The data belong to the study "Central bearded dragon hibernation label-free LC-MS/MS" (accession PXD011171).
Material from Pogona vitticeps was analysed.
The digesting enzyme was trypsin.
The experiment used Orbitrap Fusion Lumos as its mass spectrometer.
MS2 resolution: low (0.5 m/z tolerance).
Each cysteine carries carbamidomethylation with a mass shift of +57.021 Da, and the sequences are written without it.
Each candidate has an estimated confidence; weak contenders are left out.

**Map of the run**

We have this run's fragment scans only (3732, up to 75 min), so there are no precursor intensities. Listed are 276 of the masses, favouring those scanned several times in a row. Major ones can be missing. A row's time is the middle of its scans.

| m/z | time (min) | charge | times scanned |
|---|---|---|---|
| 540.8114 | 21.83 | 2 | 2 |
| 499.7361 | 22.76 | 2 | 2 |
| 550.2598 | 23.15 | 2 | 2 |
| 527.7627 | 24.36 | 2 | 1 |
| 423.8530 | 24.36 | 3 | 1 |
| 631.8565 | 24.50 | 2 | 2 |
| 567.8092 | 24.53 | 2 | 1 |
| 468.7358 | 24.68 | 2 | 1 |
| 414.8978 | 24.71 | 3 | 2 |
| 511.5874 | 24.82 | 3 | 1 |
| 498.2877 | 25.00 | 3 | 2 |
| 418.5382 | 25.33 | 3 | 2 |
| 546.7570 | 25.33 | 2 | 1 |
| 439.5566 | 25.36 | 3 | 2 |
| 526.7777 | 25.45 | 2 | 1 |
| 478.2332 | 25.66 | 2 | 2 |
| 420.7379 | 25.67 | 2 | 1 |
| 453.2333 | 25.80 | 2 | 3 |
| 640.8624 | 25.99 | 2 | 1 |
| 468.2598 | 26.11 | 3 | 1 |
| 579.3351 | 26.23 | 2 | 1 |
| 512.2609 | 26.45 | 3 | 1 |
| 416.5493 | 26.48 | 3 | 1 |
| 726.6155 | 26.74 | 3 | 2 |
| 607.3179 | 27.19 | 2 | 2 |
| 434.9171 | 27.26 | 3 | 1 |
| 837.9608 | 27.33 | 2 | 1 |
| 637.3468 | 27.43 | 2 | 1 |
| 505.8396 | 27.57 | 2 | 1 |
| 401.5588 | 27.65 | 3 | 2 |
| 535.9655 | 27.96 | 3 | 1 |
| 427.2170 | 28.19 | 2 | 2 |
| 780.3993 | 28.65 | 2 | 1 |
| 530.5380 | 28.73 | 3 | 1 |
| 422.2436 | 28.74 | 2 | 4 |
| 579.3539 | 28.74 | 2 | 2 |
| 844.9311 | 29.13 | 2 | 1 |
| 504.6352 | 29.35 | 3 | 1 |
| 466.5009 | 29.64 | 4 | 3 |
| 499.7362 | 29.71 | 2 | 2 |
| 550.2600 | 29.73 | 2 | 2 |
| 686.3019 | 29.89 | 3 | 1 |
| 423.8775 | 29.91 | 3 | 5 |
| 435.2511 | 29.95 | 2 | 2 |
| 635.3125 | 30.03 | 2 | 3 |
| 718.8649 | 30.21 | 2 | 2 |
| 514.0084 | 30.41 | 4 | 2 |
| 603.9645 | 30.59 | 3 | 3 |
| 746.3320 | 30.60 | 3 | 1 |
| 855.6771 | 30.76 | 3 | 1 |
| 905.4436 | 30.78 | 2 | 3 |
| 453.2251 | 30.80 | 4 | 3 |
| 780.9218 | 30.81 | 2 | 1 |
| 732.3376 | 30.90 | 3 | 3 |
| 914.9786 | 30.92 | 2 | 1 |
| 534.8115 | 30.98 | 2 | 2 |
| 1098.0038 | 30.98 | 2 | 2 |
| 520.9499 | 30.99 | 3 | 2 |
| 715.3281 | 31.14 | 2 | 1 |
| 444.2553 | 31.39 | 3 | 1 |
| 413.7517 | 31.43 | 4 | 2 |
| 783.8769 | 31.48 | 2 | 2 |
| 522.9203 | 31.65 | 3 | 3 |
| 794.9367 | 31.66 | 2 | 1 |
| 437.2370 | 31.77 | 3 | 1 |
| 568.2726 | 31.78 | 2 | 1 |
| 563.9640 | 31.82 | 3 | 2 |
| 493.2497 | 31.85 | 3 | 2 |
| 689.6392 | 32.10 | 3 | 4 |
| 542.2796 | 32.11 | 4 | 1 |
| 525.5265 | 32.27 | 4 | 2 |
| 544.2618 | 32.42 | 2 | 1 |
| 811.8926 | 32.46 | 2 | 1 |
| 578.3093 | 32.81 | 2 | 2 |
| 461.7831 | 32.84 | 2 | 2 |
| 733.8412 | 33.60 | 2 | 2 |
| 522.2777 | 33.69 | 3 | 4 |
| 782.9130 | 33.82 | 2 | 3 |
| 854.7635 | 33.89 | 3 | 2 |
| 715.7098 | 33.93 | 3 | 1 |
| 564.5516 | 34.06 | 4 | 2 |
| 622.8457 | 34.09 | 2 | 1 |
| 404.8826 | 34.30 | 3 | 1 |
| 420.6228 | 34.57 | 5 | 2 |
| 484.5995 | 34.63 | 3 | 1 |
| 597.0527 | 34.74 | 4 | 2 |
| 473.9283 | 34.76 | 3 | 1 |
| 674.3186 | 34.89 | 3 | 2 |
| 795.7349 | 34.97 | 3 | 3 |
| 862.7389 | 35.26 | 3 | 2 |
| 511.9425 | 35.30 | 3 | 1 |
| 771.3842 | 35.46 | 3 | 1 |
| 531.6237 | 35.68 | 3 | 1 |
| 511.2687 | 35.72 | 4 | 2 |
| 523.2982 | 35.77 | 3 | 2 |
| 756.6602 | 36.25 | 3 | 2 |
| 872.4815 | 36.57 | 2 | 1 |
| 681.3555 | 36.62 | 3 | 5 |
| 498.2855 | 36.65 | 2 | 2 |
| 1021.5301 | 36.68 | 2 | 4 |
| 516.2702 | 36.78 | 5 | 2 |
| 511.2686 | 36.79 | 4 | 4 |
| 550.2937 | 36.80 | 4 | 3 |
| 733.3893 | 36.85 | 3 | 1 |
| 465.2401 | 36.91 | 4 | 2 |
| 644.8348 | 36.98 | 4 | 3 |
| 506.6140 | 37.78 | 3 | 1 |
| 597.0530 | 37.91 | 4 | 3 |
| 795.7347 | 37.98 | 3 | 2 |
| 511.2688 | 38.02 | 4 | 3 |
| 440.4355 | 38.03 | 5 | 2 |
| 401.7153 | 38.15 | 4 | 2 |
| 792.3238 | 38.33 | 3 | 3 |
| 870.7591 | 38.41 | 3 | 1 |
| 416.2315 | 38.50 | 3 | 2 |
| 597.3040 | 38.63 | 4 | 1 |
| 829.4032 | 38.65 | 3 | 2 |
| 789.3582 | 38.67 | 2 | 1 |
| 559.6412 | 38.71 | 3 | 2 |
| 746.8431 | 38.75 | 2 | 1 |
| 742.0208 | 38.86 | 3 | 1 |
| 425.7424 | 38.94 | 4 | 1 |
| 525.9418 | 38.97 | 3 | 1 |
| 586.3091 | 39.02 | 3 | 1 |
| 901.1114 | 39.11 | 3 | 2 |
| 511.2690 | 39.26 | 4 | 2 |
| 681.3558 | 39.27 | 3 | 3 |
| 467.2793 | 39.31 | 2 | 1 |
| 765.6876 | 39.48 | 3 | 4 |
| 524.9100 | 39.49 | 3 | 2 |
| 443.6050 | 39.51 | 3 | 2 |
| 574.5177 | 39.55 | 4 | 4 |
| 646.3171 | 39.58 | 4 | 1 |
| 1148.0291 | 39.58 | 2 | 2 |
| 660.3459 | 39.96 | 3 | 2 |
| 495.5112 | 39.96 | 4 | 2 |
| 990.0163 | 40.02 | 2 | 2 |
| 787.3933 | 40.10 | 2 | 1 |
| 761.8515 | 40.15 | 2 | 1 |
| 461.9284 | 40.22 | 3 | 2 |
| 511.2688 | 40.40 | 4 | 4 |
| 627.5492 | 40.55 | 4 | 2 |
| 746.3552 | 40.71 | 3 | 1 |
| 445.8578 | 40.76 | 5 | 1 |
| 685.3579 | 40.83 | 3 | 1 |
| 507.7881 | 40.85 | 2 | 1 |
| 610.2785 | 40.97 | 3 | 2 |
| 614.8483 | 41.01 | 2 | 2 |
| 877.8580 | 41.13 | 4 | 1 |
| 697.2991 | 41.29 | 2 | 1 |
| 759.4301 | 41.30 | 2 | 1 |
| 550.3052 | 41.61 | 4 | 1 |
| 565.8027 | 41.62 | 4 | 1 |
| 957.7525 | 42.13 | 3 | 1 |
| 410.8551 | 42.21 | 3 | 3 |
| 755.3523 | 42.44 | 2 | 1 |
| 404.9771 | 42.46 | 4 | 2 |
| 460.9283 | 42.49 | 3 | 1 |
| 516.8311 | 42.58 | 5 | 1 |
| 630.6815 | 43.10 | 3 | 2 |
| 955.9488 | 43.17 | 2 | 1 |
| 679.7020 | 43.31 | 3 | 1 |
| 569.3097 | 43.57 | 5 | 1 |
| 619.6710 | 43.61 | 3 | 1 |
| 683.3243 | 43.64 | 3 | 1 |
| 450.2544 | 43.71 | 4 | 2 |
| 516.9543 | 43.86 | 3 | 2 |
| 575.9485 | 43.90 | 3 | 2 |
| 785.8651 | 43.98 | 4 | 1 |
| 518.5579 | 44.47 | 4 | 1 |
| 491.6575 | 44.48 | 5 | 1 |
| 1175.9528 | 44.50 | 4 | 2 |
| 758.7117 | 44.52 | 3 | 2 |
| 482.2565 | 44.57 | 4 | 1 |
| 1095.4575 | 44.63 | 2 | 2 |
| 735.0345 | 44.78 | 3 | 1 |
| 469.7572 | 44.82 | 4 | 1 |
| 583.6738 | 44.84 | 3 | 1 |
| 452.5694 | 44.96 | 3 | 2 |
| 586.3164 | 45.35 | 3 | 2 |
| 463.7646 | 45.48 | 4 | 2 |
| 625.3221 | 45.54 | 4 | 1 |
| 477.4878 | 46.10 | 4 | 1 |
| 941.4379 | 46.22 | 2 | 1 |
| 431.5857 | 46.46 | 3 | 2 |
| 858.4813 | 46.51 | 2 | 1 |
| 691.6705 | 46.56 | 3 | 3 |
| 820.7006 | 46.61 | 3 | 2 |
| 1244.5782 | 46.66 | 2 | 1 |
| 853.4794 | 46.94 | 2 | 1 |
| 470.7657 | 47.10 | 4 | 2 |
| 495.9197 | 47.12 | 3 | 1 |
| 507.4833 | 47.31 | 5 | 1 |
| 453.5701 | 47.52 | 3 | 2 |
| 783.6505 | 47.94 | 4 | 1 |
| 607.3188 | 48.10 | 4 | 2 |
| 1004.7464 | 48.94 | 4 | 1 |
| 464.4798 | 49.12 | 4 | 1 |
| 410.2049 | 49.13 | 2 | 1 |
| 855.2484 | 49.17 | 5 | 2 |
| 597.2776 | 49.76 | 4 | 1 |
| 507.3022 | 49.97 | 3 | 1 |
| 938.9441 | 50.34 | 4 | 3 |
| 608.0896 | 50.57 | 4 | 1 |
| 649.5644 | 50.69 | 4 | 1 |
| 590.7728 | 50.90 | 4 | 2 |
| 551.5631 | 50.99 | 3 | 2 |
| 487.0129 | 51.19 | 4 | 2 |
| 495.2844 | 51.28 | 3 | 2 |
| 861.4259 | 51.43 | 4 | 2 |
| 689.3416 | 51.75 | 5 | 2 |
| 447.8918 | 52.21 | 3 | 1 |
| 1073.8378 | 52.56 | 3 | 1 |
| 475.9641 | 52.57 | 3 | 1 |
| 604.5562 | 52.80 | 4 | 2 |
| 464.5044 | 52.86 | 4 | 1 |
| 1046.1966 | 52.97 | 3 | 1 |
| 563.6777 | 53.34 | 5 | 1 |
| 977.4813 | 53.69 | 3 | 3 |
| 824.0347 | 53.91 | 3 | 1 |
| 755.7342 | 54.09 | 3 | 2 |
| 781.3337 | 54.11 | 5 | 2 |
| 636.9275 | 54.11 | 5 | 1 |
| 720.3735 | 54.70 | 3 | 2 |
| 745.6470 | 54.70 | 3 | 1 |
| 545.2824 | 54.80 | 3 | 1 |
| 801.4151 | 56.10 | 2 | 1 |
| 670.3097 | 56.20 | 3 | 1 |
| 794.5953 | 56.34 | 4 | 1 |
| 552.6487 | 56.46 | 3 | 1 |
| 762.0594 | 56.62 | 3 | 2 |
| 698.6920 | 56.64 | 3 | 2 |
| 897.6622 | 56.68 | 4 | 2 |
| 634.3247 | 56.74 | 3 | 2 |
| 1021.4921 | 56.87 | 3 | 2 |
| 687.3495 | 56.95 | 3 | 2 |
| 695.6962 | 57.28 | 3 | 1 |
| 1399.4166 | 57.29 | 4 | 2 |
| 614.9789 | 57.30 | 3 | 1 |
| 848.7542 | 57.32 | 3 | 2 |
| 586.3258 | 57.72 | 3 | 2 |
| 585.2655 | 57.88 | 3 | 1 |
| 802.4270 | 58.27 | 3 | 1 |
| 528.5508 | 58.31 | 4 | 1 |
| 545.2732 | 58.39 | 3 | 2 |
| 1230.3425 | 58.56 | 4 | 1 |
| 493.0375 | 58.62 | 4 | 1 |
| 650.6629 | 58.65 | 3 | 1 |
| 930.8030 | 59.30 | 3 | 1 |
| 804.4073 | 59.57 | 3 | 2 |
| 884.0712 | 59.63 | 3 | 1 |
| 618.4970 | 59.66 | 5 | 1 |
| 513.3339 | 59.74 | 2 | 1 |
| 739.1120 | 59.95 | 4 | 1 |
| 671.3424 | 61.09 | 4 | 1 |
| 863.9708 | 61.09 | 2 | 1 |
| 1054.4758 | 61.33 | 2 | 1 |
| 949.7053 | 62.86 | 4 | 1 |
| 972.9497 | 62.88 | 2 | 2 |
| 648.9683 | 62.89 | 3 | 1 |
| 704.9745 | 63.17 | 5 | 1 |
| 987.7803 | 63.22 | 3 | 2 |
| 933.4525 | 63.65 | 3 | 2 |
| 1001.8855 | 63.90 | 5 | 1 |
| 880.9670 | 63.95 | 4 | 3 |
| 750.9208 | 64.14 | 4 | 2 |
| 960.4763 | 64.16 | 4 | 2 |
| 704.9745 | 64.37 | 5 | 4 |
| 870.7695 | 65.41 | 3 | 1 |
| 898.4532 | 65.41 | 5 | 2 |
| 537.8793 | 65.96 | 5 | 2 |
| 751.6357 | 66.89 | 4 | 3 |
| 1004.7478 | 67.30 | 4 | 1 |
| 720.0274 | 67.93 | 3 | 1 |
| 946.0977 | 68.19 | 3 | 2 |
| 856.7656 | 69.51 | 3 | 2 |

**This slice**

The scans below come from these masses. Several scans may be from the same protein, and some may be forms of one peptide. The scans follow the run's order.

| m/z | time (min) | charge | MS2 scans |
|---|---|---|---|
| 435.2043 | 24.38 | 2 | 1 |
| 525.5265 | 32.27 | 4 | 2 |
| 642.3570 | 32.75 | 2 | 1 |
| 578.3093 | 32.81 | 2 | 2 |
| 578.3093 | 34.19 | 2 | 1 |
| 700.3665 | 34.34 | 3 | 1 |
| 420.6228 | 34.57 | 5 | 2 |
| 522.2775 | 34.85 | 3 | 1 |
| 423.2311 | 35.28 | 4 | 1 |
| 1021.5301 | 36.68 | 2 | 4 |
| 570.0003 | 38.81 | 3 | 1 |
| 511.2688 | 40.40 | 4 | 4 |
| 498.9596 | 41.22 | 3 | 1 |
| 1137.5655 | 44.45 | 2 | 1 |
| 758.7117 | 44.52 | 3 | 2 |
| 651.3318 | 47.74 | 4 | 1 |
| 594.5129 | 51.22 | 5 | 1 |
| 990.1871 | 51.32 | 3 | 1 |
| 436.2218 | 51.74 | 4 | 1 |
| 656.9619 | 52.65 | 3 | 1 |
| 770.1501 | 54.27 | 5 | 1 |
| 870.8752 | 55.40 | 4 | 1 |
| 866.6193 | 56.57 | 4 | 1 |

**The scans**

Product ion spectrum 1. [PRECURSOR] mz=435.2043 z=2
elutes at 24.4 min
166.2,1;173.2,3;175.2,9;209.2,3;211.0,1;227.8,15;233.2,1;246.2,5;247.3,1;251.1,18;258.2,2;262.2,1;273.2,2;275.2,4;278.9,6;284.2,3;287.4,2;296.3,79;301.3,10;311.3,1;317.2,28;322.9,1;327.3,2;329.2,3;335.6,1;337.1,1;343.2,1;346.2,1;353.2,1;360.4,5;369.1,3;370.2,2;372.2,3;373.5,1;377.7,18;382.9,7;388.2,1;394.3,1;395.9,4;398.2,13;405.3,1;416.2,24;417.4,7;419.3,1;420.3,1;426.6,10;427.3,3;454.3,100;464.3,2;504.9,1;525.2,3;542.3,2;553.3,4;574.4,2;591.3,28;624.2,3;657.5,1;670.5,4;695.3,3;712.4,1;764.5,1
Assignments:
175.2  y1+
246.2  y2+
317.2  y3+
454.3  y4+
227.8  y4++
591.3  y5+
296.3  y5++
377.7  y6++
416.2  b3+
553.3  b4+
624.2  b5+
695.3  b6+
398.2  b3-H2O+
251.1  a2+
525.2  a4+
426.6  precursor-H2O++
417.4  b3+ M+1
Putative IDs: {"DYHHAAR": "99%"}
From: Myelin basic protein (MBP, A0ABM5GB16)

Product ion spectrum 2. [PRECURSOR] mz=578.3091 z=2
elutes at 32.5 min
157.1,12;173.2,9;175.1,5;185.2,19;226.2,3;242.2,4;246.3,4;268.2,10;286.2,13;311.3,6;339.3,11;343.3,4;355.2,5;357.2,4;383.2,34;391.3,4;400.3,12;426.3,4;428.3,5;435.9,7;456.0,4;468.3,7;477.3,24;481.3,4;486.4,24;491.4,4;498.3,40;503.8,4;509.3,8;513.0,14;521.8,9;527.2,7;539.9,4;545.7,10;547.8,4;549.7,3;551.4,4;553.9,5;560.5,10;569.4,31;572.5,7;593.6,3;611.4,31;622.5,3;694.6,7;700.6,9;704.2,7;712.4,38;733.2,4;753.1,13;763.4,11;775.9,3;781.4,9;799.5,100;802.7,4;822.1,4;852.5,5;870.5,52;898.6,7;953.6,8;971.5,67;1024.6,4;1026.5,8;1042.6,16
Assignments:
175.1  y1+
246.3  y2+
383.2  y3+
498.3  y4+
611.4  y5+
712.4  y6+
799.5  y7+
400.3  y7++
870.5  y8+
435.9  y8++
971.5  y9+
486.4  y9++
1042.6  y10+
521.8  y10++
185.2  b2+
286.2  b3+
357.2  b4+
481.3  y4-NH3+
781.4  y7-H2O+
852.5  y8-H2O+
477.3  y9-H2O++
1024.6  y10-H2O+
513.0  y10-H2O++
268.2  b3-H2O+
339.3  b4-H2O+
426.3  b5-H2O+
527.2  b6-H2O+
157.1  y1-H2O+ or a2+
569.4  precursor-H2O++
Putative IDs: {"LATASTIDHAR": "99%"}
From: Myelin basic protein (MBP, A0ABM5GB16)

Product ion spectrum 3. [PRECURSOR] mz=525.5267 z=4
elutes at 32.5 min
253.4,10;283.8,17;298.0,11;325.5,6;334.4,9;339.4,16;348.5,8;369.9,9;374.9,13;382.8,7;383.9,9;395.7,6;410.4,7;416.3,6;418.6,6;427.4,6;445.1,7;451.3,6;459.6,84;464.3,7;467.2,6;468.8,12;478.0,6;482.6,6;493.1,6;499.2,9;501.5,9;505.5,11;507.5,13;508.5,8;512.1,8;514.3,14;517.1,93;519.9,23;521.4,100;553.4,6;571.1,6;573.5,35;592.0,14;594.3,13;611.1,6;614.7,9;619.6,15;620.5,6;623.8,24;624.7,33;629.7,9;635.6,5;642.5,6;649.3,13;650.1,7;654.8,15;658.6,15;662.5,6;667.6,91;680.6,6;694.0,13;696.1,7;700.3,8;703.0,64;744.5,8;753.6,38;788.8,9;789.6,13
Assignments:
553.4  y5+
517.1  y9++
573.5  y10++
623.8  y11++
667.6  y12++
703.0  y13++
753.6  y14++
788.8  y15++
654.8  y19+++
410.4  b4+
594.3  b6+
298.0  b6++
383.9  b8++
478.0  b10++
592.0  b12++
521.4  precursor-H2O++++
Putative IDs: {"HGSKLATASTIDHARHGSPR": "99%"}
From: Myelin basic protein (MBP, A0ABM5GB16)

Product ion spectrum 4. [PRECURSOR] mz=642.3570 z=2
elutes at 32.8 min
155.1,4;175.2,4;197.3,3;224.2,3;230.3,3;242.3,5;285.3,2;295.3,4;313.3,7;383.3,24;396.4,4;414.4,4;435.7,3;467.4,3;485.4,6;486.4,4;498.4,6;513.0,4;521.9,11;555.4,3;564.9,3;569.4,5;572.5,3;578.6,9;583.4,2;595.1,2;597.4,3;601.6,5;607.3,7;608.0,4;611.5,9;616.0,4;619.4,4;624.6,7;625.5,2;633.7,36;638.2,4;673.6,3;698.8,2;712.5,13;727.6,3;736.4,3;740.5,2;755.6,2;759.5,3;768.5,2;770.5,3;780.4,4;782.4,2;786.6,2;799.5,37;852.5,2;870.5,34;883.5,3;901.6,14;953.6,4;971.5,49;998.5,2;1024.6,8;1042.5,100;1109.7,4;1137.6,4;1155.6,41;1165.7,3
Relative to scan 2, the neutral mass is about 128.10 Da heavier. Shared peaks include scan 2's y4+, y5+, y6+, y7+, y8+, y9+, y10+ and y10++. Shifted by that mass: that scan's b2+ to 313.3 (b3+ here), b3+ to 414.4 (b4+ here), b4+ to 485.4 (b5+ here).
Assignments:
175.2  y1+
383.3  y3+
498.4  y4+
611.5  y5+
712.5  y6+
799.5  y7+
870.5  y8+
971.5  y9+
1042.5  y10+
521.9  y10++
1155.6  y11+
578.6  y11++
242.3  b2+
313.3  b3+
414.4  b4+
485.4  b5+
572.5  b6+
673.6  b7+
786.6  b8+
901.6  b9+
1109.7  b11+
782.4  y7-NH3+
852.5  y8-H2O+
953.6  y9-H2O+
1024.6  y10-H2O+
1137.6  y11-H2O+
224.2  b2-H2O+
295.3  b3-H2O+
396.4  b4-H2O+
467.4  b5-H2O+
555.4  b6-NH3+
768.5  b8-H2O+
883.5  b9-H2O+
285.3  a3+
633.7  precursor-H2O++
Putative IDs: {"KLATASTIDHAR": "99%"}
From: Myelin basic protein (MBP, A0ABM5GB16)

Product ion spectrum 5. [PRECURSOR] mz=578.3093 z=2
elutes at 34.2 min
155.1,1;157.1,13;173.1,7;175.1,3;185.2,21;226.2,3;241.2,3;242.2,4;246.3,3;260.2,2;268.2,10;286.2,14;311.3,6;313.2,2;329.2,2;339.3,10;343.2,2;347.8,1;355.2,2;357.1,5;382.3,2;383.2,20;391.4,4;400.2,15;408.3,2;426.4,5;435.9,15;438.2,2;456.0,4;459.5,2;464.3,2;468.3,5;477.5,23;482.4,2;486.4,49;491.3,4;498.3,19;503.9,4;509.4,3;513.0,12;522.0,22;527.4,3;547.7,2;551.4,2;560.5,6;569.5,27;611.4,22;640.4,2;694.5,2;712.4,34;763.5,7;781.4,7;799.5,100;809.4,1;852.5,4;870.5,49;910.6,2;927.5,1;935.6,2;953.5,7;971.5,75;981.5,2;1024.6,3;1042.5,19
Same precursor as scan 2, but 2 min later. Shared peaks include that scan's y7+, y7++, y8+, y8++, y9+, y9++, y10+ and y10++.
Assignments:
175.1  y1+
246.3  y2+
383.2  y3+
498.3  y4+
611.4  y5+
712.4  y6+
799.5  y7+
400.2  y7++
870.5  y8+
435.9  y8++
971.5  y9+
486.4  y9++
1042.5  y10+
522.0  y10++
185.2  b2+
286.2  b3+
981.5  b10+
694.5  y6-H2O+
781.4  y7-H2O+
852.5  y8-H2O+
477.5  y9-H2O++
1024.6  y10-H2O+
513.0  y10-H2O++
268.2  b3-H2O+
339.3  b4-H2O+
426.4  b5-H2O+
527.4  b6-H2O+
640.4  b7-H2O+
329.2  a4+
157.1  a2+ or y1-H2O+
569.5  precursor-H2O++
Putative IDs: {"LATASTIDHAR": "99%"}
From: Myelin basic protein (MBP, A0ABM5GB16)

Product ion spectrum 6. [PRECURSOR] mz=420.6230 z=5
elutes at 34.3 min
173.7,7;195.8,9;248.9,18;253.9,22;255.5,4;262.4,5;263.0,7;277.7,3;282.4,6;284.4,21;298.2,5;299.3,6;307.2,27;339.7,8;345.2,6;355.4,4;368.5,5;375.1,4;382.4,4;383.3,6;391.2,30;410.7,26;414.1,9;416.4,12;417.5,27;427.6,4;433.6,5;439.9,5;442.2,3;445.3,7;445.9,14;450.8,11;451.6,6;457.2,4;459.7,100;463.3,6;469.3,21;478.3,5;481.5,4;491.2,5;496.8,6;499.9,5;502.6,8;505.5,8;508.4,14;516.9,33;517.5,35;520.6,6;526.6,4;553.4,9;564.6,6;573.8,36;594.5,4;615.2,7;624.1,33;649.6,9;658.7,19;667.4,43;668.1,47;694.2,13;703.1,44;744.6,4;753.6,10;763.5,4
The same neutral mass as scan 3, in a different charge state, but 2 min later. Recurring here: that scan's b6+, y5+, y10++, y11++, y12++, y13++ and y14++.
Assignments:
416.4  y4+
553.4  y5+
391.2  y7++
459.7  y8++
573.8  y10++
624.1  y11++
667.4  y12++
703.1  y13++
753.6  y14++
594.5  b6+
694.2  y13-H2O++
417.5  precursor-H2O^5
Putative IDs: {"HGSKLATASTIDHARHGSPR": "99%"}
From: Myelin basic protein (MBP, A0ABM5GB16)

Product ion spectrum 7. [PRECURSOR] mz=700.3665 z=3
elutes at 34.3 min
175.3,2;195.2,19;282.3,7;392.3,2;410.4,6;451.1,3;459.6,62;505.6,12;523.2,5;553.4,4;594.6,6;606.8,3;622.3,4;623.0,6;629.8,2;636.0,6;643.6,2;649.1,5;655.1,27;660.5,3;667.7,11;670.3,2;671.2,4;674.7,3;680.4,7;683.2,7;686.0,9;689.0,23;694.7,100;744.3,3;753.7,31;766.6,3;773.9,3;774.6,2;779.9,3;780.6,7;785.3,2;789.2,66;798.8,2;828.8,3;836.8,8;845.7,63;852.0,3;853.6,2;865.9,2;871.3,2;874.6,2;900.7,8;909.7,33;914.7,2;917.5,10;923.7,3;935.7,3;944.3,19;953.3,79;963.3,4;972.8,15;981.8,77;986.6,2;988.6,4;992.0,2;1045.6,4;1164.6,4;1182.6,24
The same neutral mass as scan 3, at another charge, but 2 min later. Shared peaks include scan 3's b4+, b6+, y5+, y12++, y14++, y15++ and y19+++.
Assignments:
175.3  y1+
553.4  y5+
780.6  y7+
917.5  y8+
459.6  y8++
667.7  y12++
753.7  y14++
789.2  y15++
845.7  y16++
909.7  y17++
953.3  y18++
981.8  y19++
655.1  y19+++
195.2  b2+
282.3  b3+
410.4  b4+
594.6  b6+
766.6  b8+
853.6  b9+
1182.6  b12+
660.5  b13++
871.3  b17++
914.7  b18++
963.3  b19++
836.8  y16-H2O++
944.3  y18-H2O++
972.8  y19-H2O++
505.6  b5-H2O+
694.7  precursor-H2O+++
Putative IDs: {"HGSKLATASTIDHARHGSPR": "99%"}
From: Myelin basic protein (MBP, A0ABM5GB16)

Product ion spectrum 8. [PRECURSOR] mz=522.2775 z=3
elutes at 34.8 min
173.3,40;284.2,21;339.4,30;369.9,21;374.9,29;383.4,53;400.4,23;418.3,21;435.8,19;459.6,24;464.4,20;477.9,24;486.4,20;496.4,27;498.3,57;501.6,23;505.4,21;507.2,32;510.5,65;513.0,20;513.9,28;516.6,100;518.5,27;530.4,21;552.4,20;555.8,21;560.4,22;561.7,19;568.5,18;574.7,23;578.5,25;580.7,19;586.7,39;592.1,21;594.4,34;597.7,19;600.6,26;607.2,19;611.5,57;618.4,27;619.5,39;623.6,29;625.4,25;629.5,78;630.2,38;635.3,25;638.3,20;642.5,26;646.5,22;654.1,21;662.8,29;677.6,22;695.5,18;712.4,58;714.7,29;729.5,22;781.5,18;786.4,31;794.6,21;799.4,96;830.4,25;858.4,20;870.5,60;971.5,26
Compared with scan 4, this peptide measures about 281.11 Da heavier. The peaks in common include that scan's y3+, y4+, y5+, y6+, y7+, y8+, y9+ and y11++. Shifted by that mass: that scan's b3+ to 594.4 (b6+ here), b4+ to 695.5 (b7+ here).
Assignments:
383.4  y3+
498.3  y4+
611.5  y5+
712.4  y6+
799.4  y7+
400.4  y7++
870.5  y8+
435.8  y8++
971.5  y9+
486.4  y9++
578.5  y11++
642.5  y12++
714.7  y14++
594.4  b6+
695.5  b7+
592.1  b12++
505.4  b5-H2O+
339.4  b7-H2O++
374.9  b8-H2O++
418.3  b9-H2O++
516.6  precursor-H2O+++
Putative IDs: {"HGSKLATASTIDHAR": "99%"}
From: Myelin basic protein (MBP, A0ABM5GB16)

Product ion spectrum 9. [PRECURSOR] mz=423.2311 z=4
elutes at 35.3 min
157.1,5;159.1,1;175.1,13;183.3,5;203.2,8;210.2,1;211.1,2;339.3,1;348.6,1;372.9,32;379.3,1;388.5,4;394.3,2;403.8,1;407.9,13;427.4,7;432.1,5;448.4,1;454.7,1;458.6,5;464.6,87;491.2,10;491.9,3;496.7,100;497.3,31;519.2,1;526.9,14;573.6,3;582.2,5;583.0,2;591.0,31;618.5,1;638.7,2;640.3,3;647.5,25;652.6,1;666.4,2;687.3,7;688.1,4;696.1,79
Assignments:
175.1  y1+
640.3  y6+
427.4  y8++
526.9  y10++
591.0  y11++
647.5  y12++
432.1  y12+++
696.1  y13++
464.6  y13+++
496.7  y14+++
203.2  b2+
157.1  y1-H2O+
Putative IDs: {"TTPPLQAKGRGSSFSR": "99%"}
From: Myelin basic protein (MBP, A0ABM5GB16)

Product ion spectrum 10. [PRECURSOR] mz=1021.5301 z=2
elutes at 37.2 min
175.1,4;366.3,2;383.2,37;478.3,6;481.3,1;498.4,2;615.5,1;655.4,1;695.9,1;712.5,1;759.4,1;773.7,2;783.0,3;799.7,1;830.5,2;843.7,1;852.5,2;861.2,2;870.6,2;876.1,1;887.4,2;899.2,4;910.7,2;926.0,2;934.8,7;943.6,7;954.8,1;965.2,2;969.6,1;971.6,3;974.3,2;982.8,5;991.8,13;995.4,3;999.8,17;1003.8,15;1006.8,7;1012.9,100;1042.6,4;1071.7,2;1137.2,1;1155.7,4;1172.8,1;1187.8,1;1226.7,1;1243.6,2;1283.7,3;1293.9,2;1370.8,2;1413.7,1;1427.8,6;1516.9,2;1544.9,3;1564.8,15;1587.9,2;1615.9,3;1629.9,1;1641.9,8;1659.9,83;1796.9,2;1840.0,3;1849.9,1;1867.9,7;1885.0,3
Compared with scan 8, the neutral mass is about 477.23 Da heavier. The peaks in common include that scan's y3+ and y9+. Shifted by that mass: that scan's b6+ to 1071.7 (b10+ here), b7+ to 1172.8 (b11+ here).
Assignments:
383.2  y3+
971.6  y9+
1042.6  y10+
1283.7  y12+
1427.8  y14+
1564.8  y15+
783.0  y15++
861.2  y16++
478.3  b4+
759.4  b7+
887.4  b8+
1071.7  b10+
1172.8  b11+
1544.9  b15+
1659.9  b16+
1796.9  b17+
899.2  b17++
366.3  y3-NH3+
655.4  b6-NH3+
1641.9  b16-H2O+
1516.9  a15+
1840.0  a18+
1012.9  precursor-H2O++
Putative IDs: {"SSFRHGSKLATASTIDHAR": "99%"}
From: Myelin basic protein (MBP, A0ABM5GB16)

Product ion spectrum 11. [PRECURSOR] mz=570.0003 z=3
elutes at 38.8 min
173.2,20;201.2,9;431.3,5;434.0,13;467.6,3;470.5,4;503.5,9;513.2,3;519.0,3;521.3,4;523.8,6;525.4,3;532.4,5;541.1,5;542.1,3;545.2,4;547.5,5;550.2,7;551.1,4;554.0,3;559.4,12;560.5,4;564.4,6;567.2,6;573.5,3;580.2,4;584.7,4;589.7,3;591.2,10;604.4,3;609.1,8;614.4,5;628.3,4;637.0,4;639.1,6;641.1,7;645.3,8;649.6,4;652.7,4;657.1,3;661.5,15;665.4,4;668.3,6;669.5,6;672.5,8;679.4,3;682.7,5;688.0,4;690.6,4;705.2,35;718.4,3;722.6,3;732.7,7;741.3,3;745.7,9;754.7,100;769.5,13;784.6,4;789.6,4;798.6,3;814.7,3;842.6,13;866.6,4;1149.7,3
Assignments:
431.3  y4+
559.4  y5+
672.5  y6+
769.5  y7+
866.6  y8+
434.0  y8++
661.5  y12++
705.2  y13++
754.7  y14++
503.5  y14+++
201.2  b2+
842.6  b8+
519.0  b10++
1149.7  b11+
745.7  y14-H2O++
173.2  a2+
560.5  y5+ M+1
Putative IDs: {"SIVSPRTTPPLQAKGR": "99%"}
From: Myelin basic protein (MBP, A0ABM5GB16)

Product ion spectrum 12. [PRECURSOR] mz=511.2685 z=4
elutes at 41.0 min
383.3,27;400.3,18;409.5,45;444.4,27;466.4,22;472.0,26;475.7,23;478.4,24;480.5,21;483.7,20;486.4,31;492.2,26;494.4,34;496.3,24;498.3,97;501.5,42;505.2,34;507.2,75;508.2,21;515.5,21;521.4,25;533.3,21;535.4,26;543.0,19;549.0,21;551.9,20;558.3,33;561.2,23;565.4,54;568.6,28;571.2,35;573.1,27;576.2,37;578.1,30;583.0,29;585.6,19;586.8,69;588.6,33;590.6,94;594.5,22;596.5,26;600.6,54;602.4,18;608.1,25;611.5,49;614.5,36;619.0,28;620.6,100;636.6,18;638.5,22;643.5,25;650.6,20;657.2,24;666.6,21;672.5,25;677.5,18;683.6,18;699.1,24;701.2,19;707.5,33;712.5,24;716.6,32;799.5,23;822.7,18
Compared with scan 8, the neutral mass is about 477.23 Da heavier. Recurring here: scan 8's y3+, y4+, y5+, y6+, y7+ and y9++.
Assignments:
383.3  y3+
498.3  y4+
611.5  y5+
712.5  y6+
799.5  y7+
486.4  y9++
478.4  b4+
672.5  b6+
586.8  b11++
716.6  b14++
444.4  b8++ or b13+++
507.2  precursor-H2O++++
Putative IDs: {"SSFRHGSKLATASTIDHAR": "99%"}
From: Myelin basic protein (MBP, A0ABM5GB16)

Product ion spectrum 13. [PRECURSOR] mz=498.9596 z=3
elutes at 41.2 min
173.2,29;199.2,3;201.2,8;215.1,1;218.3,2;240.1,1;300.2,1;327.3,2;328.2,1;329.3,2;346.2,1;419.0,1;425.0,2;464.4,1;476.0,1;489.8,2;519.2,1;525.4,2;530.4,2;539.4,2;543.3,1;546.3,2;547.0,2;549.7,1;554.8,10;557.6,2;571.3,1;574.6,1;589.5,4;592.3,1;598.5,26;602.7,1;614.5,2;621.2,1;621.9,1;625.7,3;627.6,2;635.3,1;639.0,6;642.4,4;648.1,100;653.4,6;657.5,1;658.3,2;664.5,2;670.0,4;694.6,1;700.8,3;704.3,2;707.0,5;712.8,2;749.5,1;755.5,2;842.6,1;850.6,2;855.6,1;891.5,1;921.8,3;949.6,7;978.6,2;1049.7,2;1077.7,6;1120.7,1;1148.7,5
Relative to scan 11, this peptide measures about 213.12 Da lighter. Shifted by that mass, divided by the ion's charge: that scan's y4+ to 218.3 (y2+ here), y8+ to 653.4 (y6+ here), y12++ to 554.8 (y10++ here), y13++ to 598.5 (y11++ here), y14++ to 648.1 (y12++ here).
Assignments:
218.3  y2+
653.4  y6+
554.8  y10++
598.5  y11++
648.1  y12++
329.3  y3-NH3+
539.4  y5-NH3+
589.5  y11-H2O++
173.2  a2+
Putative IDs: {"SIVSPRTTPPLQAK": "99%"}
From: Myelin basic protein (MBP, A0ABM5GB16)

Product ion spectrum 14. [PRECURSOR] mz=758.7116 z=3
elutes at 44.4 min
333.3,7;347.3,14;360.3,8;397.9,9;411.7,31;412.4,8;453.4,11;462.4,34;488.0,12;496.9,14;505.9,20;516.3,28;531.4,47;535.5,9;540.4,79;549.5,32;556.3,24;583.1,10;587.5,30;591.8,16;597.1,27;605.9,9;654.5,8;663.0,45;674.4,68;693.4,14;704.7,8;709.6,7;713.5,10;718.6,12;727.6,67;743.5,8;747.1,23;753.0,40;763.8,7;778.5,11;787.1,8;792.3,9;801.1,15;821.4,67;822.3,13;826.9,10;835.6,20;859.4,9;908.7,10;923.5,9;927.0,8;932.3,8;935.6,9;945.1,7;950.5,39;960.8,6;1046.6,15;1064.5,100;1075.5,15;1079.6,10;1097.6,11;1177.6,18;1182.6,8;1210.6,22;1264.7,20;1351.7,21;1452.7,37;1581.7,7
Assignments:
360.3  y3+
516.3  y5+
587.5  y6+
674.4  y7+
821.4  y8+
950.5  y9+
1064.5  y10+
1177.6  y11+
1264.7  y12+
1351.7  y13+
1452.7  y14+
1581.7  y15+
556.3  b5+
693.4  b6+
347.3  b6++
923.5  b8+
462.4  b8++
505.9  b9++
1097.6  b10+
549.5  b10++
1210.6  b11+
605.9  b11++
663.0  b12++
727.6  b13++
801.1  b14++
908.7  b17++
540.4  b10-H2O++
835.6  b15-H2O++
411.7  b7++ or y8++
718.6  b13-H2O++ or y14-NH3++
753.0  precursor-H2O+++
822.3  y8+ M+1
Putative IDs: {"RLTGQHETSSINEFSAGVANR": "99%"}
From: Glutamine synthetase (LOC110087437, A0A6J0UVP6)

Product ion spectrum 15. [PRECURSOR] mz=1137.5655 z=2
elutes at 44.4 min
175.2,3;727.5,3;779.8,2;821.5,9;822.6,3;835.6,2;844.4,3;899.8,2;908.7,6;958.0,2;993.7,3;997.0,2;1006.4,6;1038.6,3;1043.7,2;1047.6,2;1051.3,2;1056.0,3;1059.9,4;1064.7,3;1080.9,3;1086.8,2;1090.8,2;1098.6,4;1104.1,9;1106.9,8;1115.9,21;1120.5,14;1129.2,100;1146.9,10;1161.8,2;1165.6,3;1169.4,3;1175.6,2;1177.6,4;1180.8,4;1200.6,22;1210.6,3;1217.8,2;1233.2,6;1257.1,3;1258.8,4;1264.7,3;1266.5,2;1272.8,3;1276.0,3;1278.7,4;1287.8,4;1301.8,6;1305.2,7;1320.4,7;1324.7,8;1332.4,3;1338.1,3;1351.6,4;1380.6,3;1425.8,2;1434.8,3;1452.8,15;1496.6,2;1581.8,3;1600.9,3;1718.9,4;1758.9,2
Same neutral mass as scan 14, at another charge and at about the same time. The peaks in common include that scan's b11+, y8+, y10+, y11+, y12+, y13+, y14+ and y15+.
Assignments:
175.2  y1+
821.5  y8+
1064.7  y10+
1177.6  y11+
1264.7  y12+
1351.6  y13+
1452.8  y14+
1581.8  y15+
1718.9  y16+
1210.6  b11+
1324.7  b12+
1600.9  b14+
844.4  b15++
1758.9  b16+
1047.6  y10-NH3+
1434.8  y14-H2O+
1425.8  a13+
822.6  y8+ M+1
Putative IDs: {"RLTGQHETSSINEFSAGVANR": "99%"}
From: Glutamine synthetase (LOC110087437, A0A6J0UVP6)

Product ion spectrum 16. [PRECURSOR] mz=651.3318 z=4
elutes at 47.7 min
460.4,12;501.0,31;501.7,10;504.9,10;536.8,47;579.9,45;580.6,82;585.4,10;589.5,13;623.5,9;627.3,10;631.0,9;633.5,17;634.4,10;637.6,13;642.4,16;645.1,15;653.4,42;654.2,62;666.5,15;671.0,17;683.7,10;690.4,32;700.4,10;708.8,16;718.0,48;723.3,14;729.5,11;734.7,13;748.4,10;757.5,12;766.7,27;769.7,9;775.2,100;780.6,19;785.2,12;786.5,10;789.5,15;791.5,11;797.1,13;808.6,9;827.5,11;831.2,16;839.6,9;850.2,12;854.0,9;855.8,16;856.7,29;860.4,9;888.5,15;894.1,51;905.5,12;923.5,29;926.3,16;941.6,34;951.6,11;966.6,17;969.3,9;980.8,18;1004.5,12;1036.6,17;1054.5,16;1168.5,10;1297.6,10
Assignments:
501.0  y10++
579.9  y12++
653.4  y13++
718.0  y14++
775.2  y15++
969.3  y19++
666.5  b6+
941.6  b9+
1054.5  b10+
1168.5  b11+
1297.6  b12+
642.4  y6-NH3+
827.5  y8-NH3+
923.5  b9-H2O+
1036.6  b10-H2O+
757.5  b14-H2O++
Putative IDs: {"LTGQHETSSINEFSAGVANRGASIR": "99%"}
From: Glutamine synthetase (LOC110087437, A0A6J0UVP6)

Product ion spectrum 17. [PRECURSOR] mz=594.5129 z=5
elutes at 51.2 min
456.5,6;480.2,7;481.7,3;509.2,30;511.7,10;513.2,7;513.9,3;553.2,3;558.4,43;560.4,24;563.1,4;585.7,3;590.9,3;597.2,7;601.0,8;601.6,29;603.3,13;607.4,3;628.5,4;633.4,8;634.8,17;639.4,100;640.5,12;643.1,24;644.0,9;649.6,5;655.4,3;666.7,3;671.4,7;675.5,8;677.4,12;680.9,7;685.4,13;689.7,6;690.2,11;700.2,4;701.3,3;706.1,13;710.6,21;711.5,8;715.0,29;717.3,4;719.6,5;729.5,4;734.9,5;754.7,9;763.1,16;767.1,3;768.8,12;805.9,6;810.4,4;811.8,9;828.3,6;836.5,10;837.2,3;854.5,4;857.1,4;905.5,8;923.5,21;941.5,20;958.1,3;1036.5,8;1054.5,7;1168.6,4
Relative to scan 16, this peptide measures about 366.23 Da heavier. The peaks in common include scan 16's b9+, b10+ and b11+. Moved by the same mass, divided by the ion's charge: scan 16's y12++ to 763.1 (y15++ here), y15++ to 958.1 (y18++ here).
Assignments:
763.1  y15++
558.4  y16+++
958.1  y18++
639.4  y18+++
768.8  y22+++
811.8  y23+++
854.5  b8+
941.5  b9+
1054.5  b10+
1168.6  b11+
710.6  y14-H2O++
923.5  b9-H2O+
1036.5  b10-H2O+
509.2  y15+++ or a5+
836.5  y16++ or b8-H2O+
Putative IDs: {"LTGQHETSSINEFSAGVANRGASIRIPR": "99%"}
From: Glutamine synthetase (LOC110087437, A0A6J0UVP6)

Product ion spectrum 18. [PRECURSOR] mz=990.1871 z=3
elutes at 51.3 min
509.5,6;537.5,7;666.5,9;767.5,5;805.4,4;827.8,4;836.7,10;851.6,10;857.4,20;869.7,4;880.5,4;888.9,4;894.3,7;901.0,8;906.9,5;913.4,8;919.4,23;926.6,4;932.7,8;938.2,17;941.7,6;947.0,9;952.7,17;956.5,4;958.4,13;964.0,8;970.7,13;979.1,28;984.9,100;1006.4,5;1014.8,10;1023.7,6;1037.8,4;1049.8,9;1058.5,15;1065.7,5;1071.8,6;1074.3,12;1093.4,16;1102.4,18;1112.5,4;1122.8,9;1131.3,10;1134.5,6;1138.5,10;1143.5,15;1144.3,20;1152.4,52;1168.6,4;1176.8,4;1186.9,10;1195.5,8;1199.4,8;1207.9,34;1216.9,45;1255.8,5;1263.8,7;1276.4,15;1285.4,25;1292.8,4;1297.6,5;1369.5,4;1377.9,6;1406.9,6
Compared with scan 16, the neutral mass is about 366.24 Da heavier. Shared peaks include that scan's b6+, b11+ and b12+. Moved by the same mass, divided by the ion's charge: that scan's y13++ to 836.7 (y16++ here), y14++ to 901.0 (y17++ here), y15++ to 958.4 (y18++ here), y19++ to 1152.4 (y22++ here).
Assignments:
869.7  y8+
836.7  y16++
901.0  y17++
958.4  y18++
1014.8  y19++
1058.5  y20++
1152.4  y22++
1216.9  y23++
1285.4  y24++
857.4  y24+++
1377.9  y26++
952.7  y27+++
537.5  b5+
666.5  b6+
767.5  b7+
1168.6  b11+
1297.6  b12+
1207.9  y23-H2O++
Putative IDs: {"LTGQHETSSINEFSAGVANRGASIRIPR": "90%"}
From: Glutamine synthetase (LOC110087437, A0A6J0UVP6)

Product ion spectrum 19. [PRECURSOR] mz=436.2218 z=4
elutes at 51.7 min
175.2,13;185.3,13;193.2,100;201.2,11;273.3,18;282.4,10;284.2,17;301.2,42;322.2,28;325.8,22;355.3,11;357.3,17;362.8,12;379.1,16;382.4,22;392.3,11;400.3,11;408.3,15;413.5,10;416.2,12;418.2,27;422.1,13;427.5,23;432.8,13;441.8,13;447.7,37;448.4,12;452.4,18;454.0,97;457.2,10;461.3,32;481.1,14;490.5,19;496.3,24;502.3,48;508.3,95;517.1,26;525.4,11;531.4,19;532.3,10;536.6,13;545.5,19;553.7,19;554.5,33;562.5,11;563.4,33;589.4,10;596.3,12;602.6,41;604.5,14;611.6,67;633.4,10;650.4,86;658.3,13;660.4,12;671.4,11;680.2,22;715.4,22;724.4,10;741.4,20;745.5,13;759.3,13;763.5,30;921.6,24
Assignments:
175.2  y1+
322.2  y2+
563.4  y4+
282.4  y4++
650.4  y5+
325.8  y5++
763.5  y6+
382.4  y6++
432.8  y7++
921.6  y8+
461.3  y8++
525.4  y9++
611.6  y11++
680.2  y12++
454.0  y12+++
508.3  y13+++
490.5  b9++
418.2  y3-NH3+
633.4  y5-NH3+
745.5  y6-H2O+
193.2  a2+
Putative IDs: {"GYYHDGQGTLSKIFR": "99%"}
From: Myelin basic protein (MBP, A0ABM5GB16)

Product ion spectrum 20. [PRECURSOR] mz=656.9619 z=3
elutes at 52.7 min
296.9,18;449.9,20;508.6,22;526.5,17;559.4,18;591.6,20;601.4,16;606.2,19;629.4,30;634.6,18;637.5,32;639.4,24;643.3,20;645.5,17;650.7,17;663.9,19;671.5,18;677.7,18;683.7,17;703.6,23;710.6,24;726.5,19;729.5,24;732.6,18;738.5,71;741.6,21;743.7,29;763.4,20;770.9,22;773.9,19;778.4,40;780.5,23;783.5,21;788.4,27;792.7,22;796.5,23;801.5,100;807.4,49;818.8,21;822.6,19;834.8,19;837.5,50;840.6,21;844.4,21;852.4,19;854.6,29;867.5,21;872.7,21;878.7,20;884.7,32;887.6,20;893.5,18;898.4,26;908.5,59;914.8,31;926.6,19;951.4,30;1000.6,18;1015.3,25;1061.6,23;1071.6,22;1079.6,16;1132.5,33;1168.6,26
Assignments:
637.5  y5+
738.5  y6+
837.5  y7+
908.5  y8+
1071.6  y9+
1168.6  y10+
526.5  b5+
801.5  b7+
449.9  b8++
1061.6  b9+
1132.5  b10+
783.5  b7-H2O+
Putative IDs: {"RPSANCDPYAVTEAMMR": "99%"}
From: Glutamine synthetase (LOC110087437, A0A6J0UVP6)

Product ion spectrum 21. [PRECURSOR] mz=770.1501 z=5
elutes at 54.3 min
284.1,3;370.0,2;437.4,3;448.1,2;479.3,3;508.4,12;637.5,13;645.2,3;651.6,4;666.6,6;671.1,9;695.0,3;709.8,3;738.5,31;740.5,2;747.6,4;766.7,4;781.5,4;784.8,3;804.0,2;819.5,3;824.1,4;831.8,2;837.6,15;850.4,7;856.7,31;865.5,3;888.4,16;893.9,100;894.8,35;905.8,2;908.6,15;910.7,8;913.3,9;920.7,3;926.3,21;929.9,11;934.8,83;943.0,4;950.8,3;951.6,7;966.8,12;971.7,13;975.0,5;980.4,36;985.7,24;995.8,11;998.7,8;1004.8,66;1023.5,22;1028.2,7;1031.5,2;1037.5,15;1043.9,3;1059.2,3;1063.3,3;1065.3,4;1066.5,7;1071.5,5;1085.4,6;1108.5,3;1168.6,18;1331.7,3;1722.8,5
Against scan 20, this peptide measures about 1877.85 Da heavier. The peaks in common include scan 20's y5+, y6+, y7+ and y8+.
Assignments:
437.4  y3+
508.4  y4+
637.5  y5+
738.5  y6+
370.0  y6++
837.6  y7+
908.6  y8+
1063.3  y18++
1085.4  y28+++
651.6  b6+
448.1  b8++
951.6  b9+
666.6  b12++
1722.8  b15+
926.3  b24+++
1037.5  b27+++
819.5  y7-H2O+
893.9  y22+++ or b23+++
1168.6  y10+ or b11+
Putative IDs: {"IPRQVGQDGCGYFEDRRPSANCDPYAVTEAMMR": "99%"}
From: Glutamine synthetase (LOC110087437, A0A6J0UVP6)

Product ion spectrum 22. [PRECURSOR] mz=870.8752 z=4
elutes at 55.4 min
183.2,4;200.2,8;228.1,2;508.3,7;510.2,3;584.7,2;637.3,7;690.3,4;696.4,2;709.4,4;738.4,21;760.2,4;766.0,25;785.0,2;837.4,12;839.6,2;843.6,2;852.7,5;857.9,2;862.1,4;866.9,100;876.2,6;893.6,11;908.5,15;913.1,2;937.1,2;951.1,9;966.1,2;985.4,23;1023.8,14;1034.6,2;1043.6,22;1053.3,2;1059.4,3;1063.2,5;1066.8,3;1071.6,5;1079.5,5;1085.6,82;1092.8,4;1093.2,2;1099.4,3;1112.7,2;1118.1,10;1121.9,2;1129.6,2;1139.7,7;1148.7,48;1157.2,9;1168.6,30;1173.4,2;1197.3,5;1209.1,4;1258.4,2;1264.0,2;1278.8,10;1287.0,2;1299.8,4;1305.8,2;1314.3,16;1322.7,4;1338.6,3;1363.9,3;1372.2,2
Relative to scan 21, this peptide measures about 366.24 Da lighter. Shared peaks include scan 21's y4+, y5+, y6+, y7+, y8+ and y18++.
Assignments:
508.3  y4+
637.3  y5+
738.4  y6+
837.4  y7+
908.5  y8+
1071.6  y9+
1168.6  y10+
1063.2  y18++
1023.8  y26+++
228.1  b2+
1099.4  b19++
1157.2  b20++
1322.7  b23++
510.2  b5-H2O+
1338.6  b12-H2O+
1278.8  b22-NH3++
200.2  a2+
766.0  b20-H2O+++ or b20-NH3+++
985.4  y25+++ or y17++
Putative IDs: {"QVGQDGCGYFEDRRPSANCDPYAVTEAMMR": "99%"}
From: Glutamine synthetase (LOC110087437, A0A6J0UVP6)

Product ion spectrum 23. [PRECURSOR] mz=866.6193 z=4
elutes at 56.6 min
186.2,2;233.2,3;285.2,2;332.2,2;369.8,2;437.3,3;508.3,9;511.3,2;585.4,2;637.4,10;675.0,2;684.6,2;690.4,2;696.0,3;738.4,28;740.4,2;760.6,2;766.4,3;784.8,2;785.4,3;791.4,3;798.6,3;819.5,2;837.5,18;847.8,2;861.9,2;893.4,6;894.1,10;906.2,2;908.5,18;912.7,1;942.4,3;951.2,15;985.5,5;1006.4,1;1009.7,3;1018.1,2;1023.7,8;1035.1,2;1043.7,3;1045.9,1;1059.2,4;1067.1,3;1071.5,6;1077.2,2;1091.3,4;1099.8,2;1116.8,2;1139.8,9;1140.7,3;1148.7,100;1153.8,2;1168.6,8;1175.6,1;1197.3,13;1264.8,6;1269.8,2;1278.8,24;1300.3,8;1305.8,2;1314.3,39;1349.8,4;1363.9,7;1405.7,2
Compared with scan 22, this peptide measures about 17.02 Da lighter. Recurring here: that scan's y4+, y5+, y6+, y7+, y8+, y9+, y10+ and y26+++. Shifted by that mass, divided by the ion's charge: that scan's b20++ to 1148.7, b23++ to 1314.3.
Assignments:
437.3  y3+
508.3  y4+
637.4  y5+
738.4  y6+
837.5  y7+
908.5  y8+
1071.5  y9+
1168.6  y10+
894.1  y22+++
1023.7  y26+++
511.3  b5+
785.4  b8+
1148.7  b20++
1197.3  b21++
1278.8  b22++
1314.3  b23++
1363.9  b24++
819.5  y7-H2O+
1139.8  b20-H2O++
Putative IDs: {"(pyro)-QVGQDGCGYFEDRRPSANCDPYAVTEAMMR": "90%"}
From: Glutamine synthetase (LOC110087437, A0A6J0UVP6)

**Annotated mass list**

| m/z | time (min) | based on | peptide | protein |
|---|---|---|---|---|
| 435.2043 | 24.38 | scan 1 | DYHHAAR | MBP |
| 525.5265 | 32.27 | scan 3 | HGSKLATASTIDHARHGSPR | MBP |
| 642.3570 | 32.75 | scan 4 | KLATASTIDHAR | MBP |
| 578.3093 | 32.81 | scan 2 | LATASTIDHAR | MBP |
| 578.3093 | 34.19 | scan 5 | LATASTIDHAR | MBP |
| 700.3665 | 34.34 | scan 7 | HGSKLATASTIDHARHGSPR | MBP |
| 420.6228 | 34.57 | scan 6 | HGSKLATASTIDHARHGSPR | MBP |
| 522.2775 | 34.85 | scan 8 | HGSKLATASTIDHAR | MBP |
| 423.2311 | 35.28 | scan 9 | TTPPLQAKGRGSSFSR | MBP |
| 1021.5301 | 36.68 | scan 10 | SSFRHGSKLATASTIDHAR | MBP |
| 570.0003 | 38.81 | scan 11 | SIVSPRTTPPLQAKGR | MBP |
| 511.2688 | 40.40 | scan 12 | SSFRHGSKLATASTIDHAR | MBP |
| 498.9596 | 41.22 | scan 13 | SIVSPRTTPPLQAK | MBP |
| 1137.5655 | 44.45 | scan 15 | RLTGQHETSSINEFSAGVANR | Glutamine synthetase (A0A6J0UVP6) |
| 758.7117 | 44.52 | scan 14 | RLTGQHETSSINEFSAGVANR | Glutamine synthetase (A0A6J0UVP6) |
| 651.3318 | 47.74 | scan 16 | LTGQHETSSINEFSAGVANRGASIR | Glutamine synthetase (A0A6J0UVP6) |
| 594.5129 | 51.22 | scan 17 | LTGQHETSSINEFSAGVANRGASIRIPR | Glutamine synthetase (A0A6J0UVP6) |
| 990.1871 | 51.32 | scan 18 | LTGQHETSSINEFSAGVANRGASIRIPR | Glutamine synthetase (A0A6J0UVP6) |
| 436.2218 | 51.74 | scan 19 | GYYHDGQGTLSKIFR | MBP |
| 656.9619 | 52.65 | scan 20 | RPSANCDPYAVTEAMMR | Glutamine synthetase (A0A6J0UVP6) |
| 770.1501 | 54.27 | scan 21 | IPRQVGQDGCGYFEDRRPSANCDPYAVTEAMMR | Glutamine synthetase (A0A6J0UVP6) |
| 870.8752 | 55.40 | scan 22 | QVGQDGCGYFEDRRPSANCDPYAVTEAMMR | Glutamine synthetase (A0A6J0UVP6) |
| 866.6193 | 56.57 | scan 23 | (pyro)-QVGQDGCGYFEDRRPSANCDPYAVTEAMMR | Glutamine synthetase (A0A6J0UVP6) |

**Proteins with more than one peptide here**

- Scans 1, 2, 3, 4, 5, 6, 7, 8, 9, 10, 11, 12, 13 and 19: 10 peptides of Myelin basic protein (MBP, A0ABM5GB16). These scans cover residues 141-164, 204-210, 239-260 and 289-303 of its 322 residues.
- Scans 14, 15, 16, 17, 18, 20, 21, 22 and 23: 6 peptides of Glutamine synthetase (LOC110087437, A0A6J0UVP6). These scans cover residues 299-357 of its 384 residues.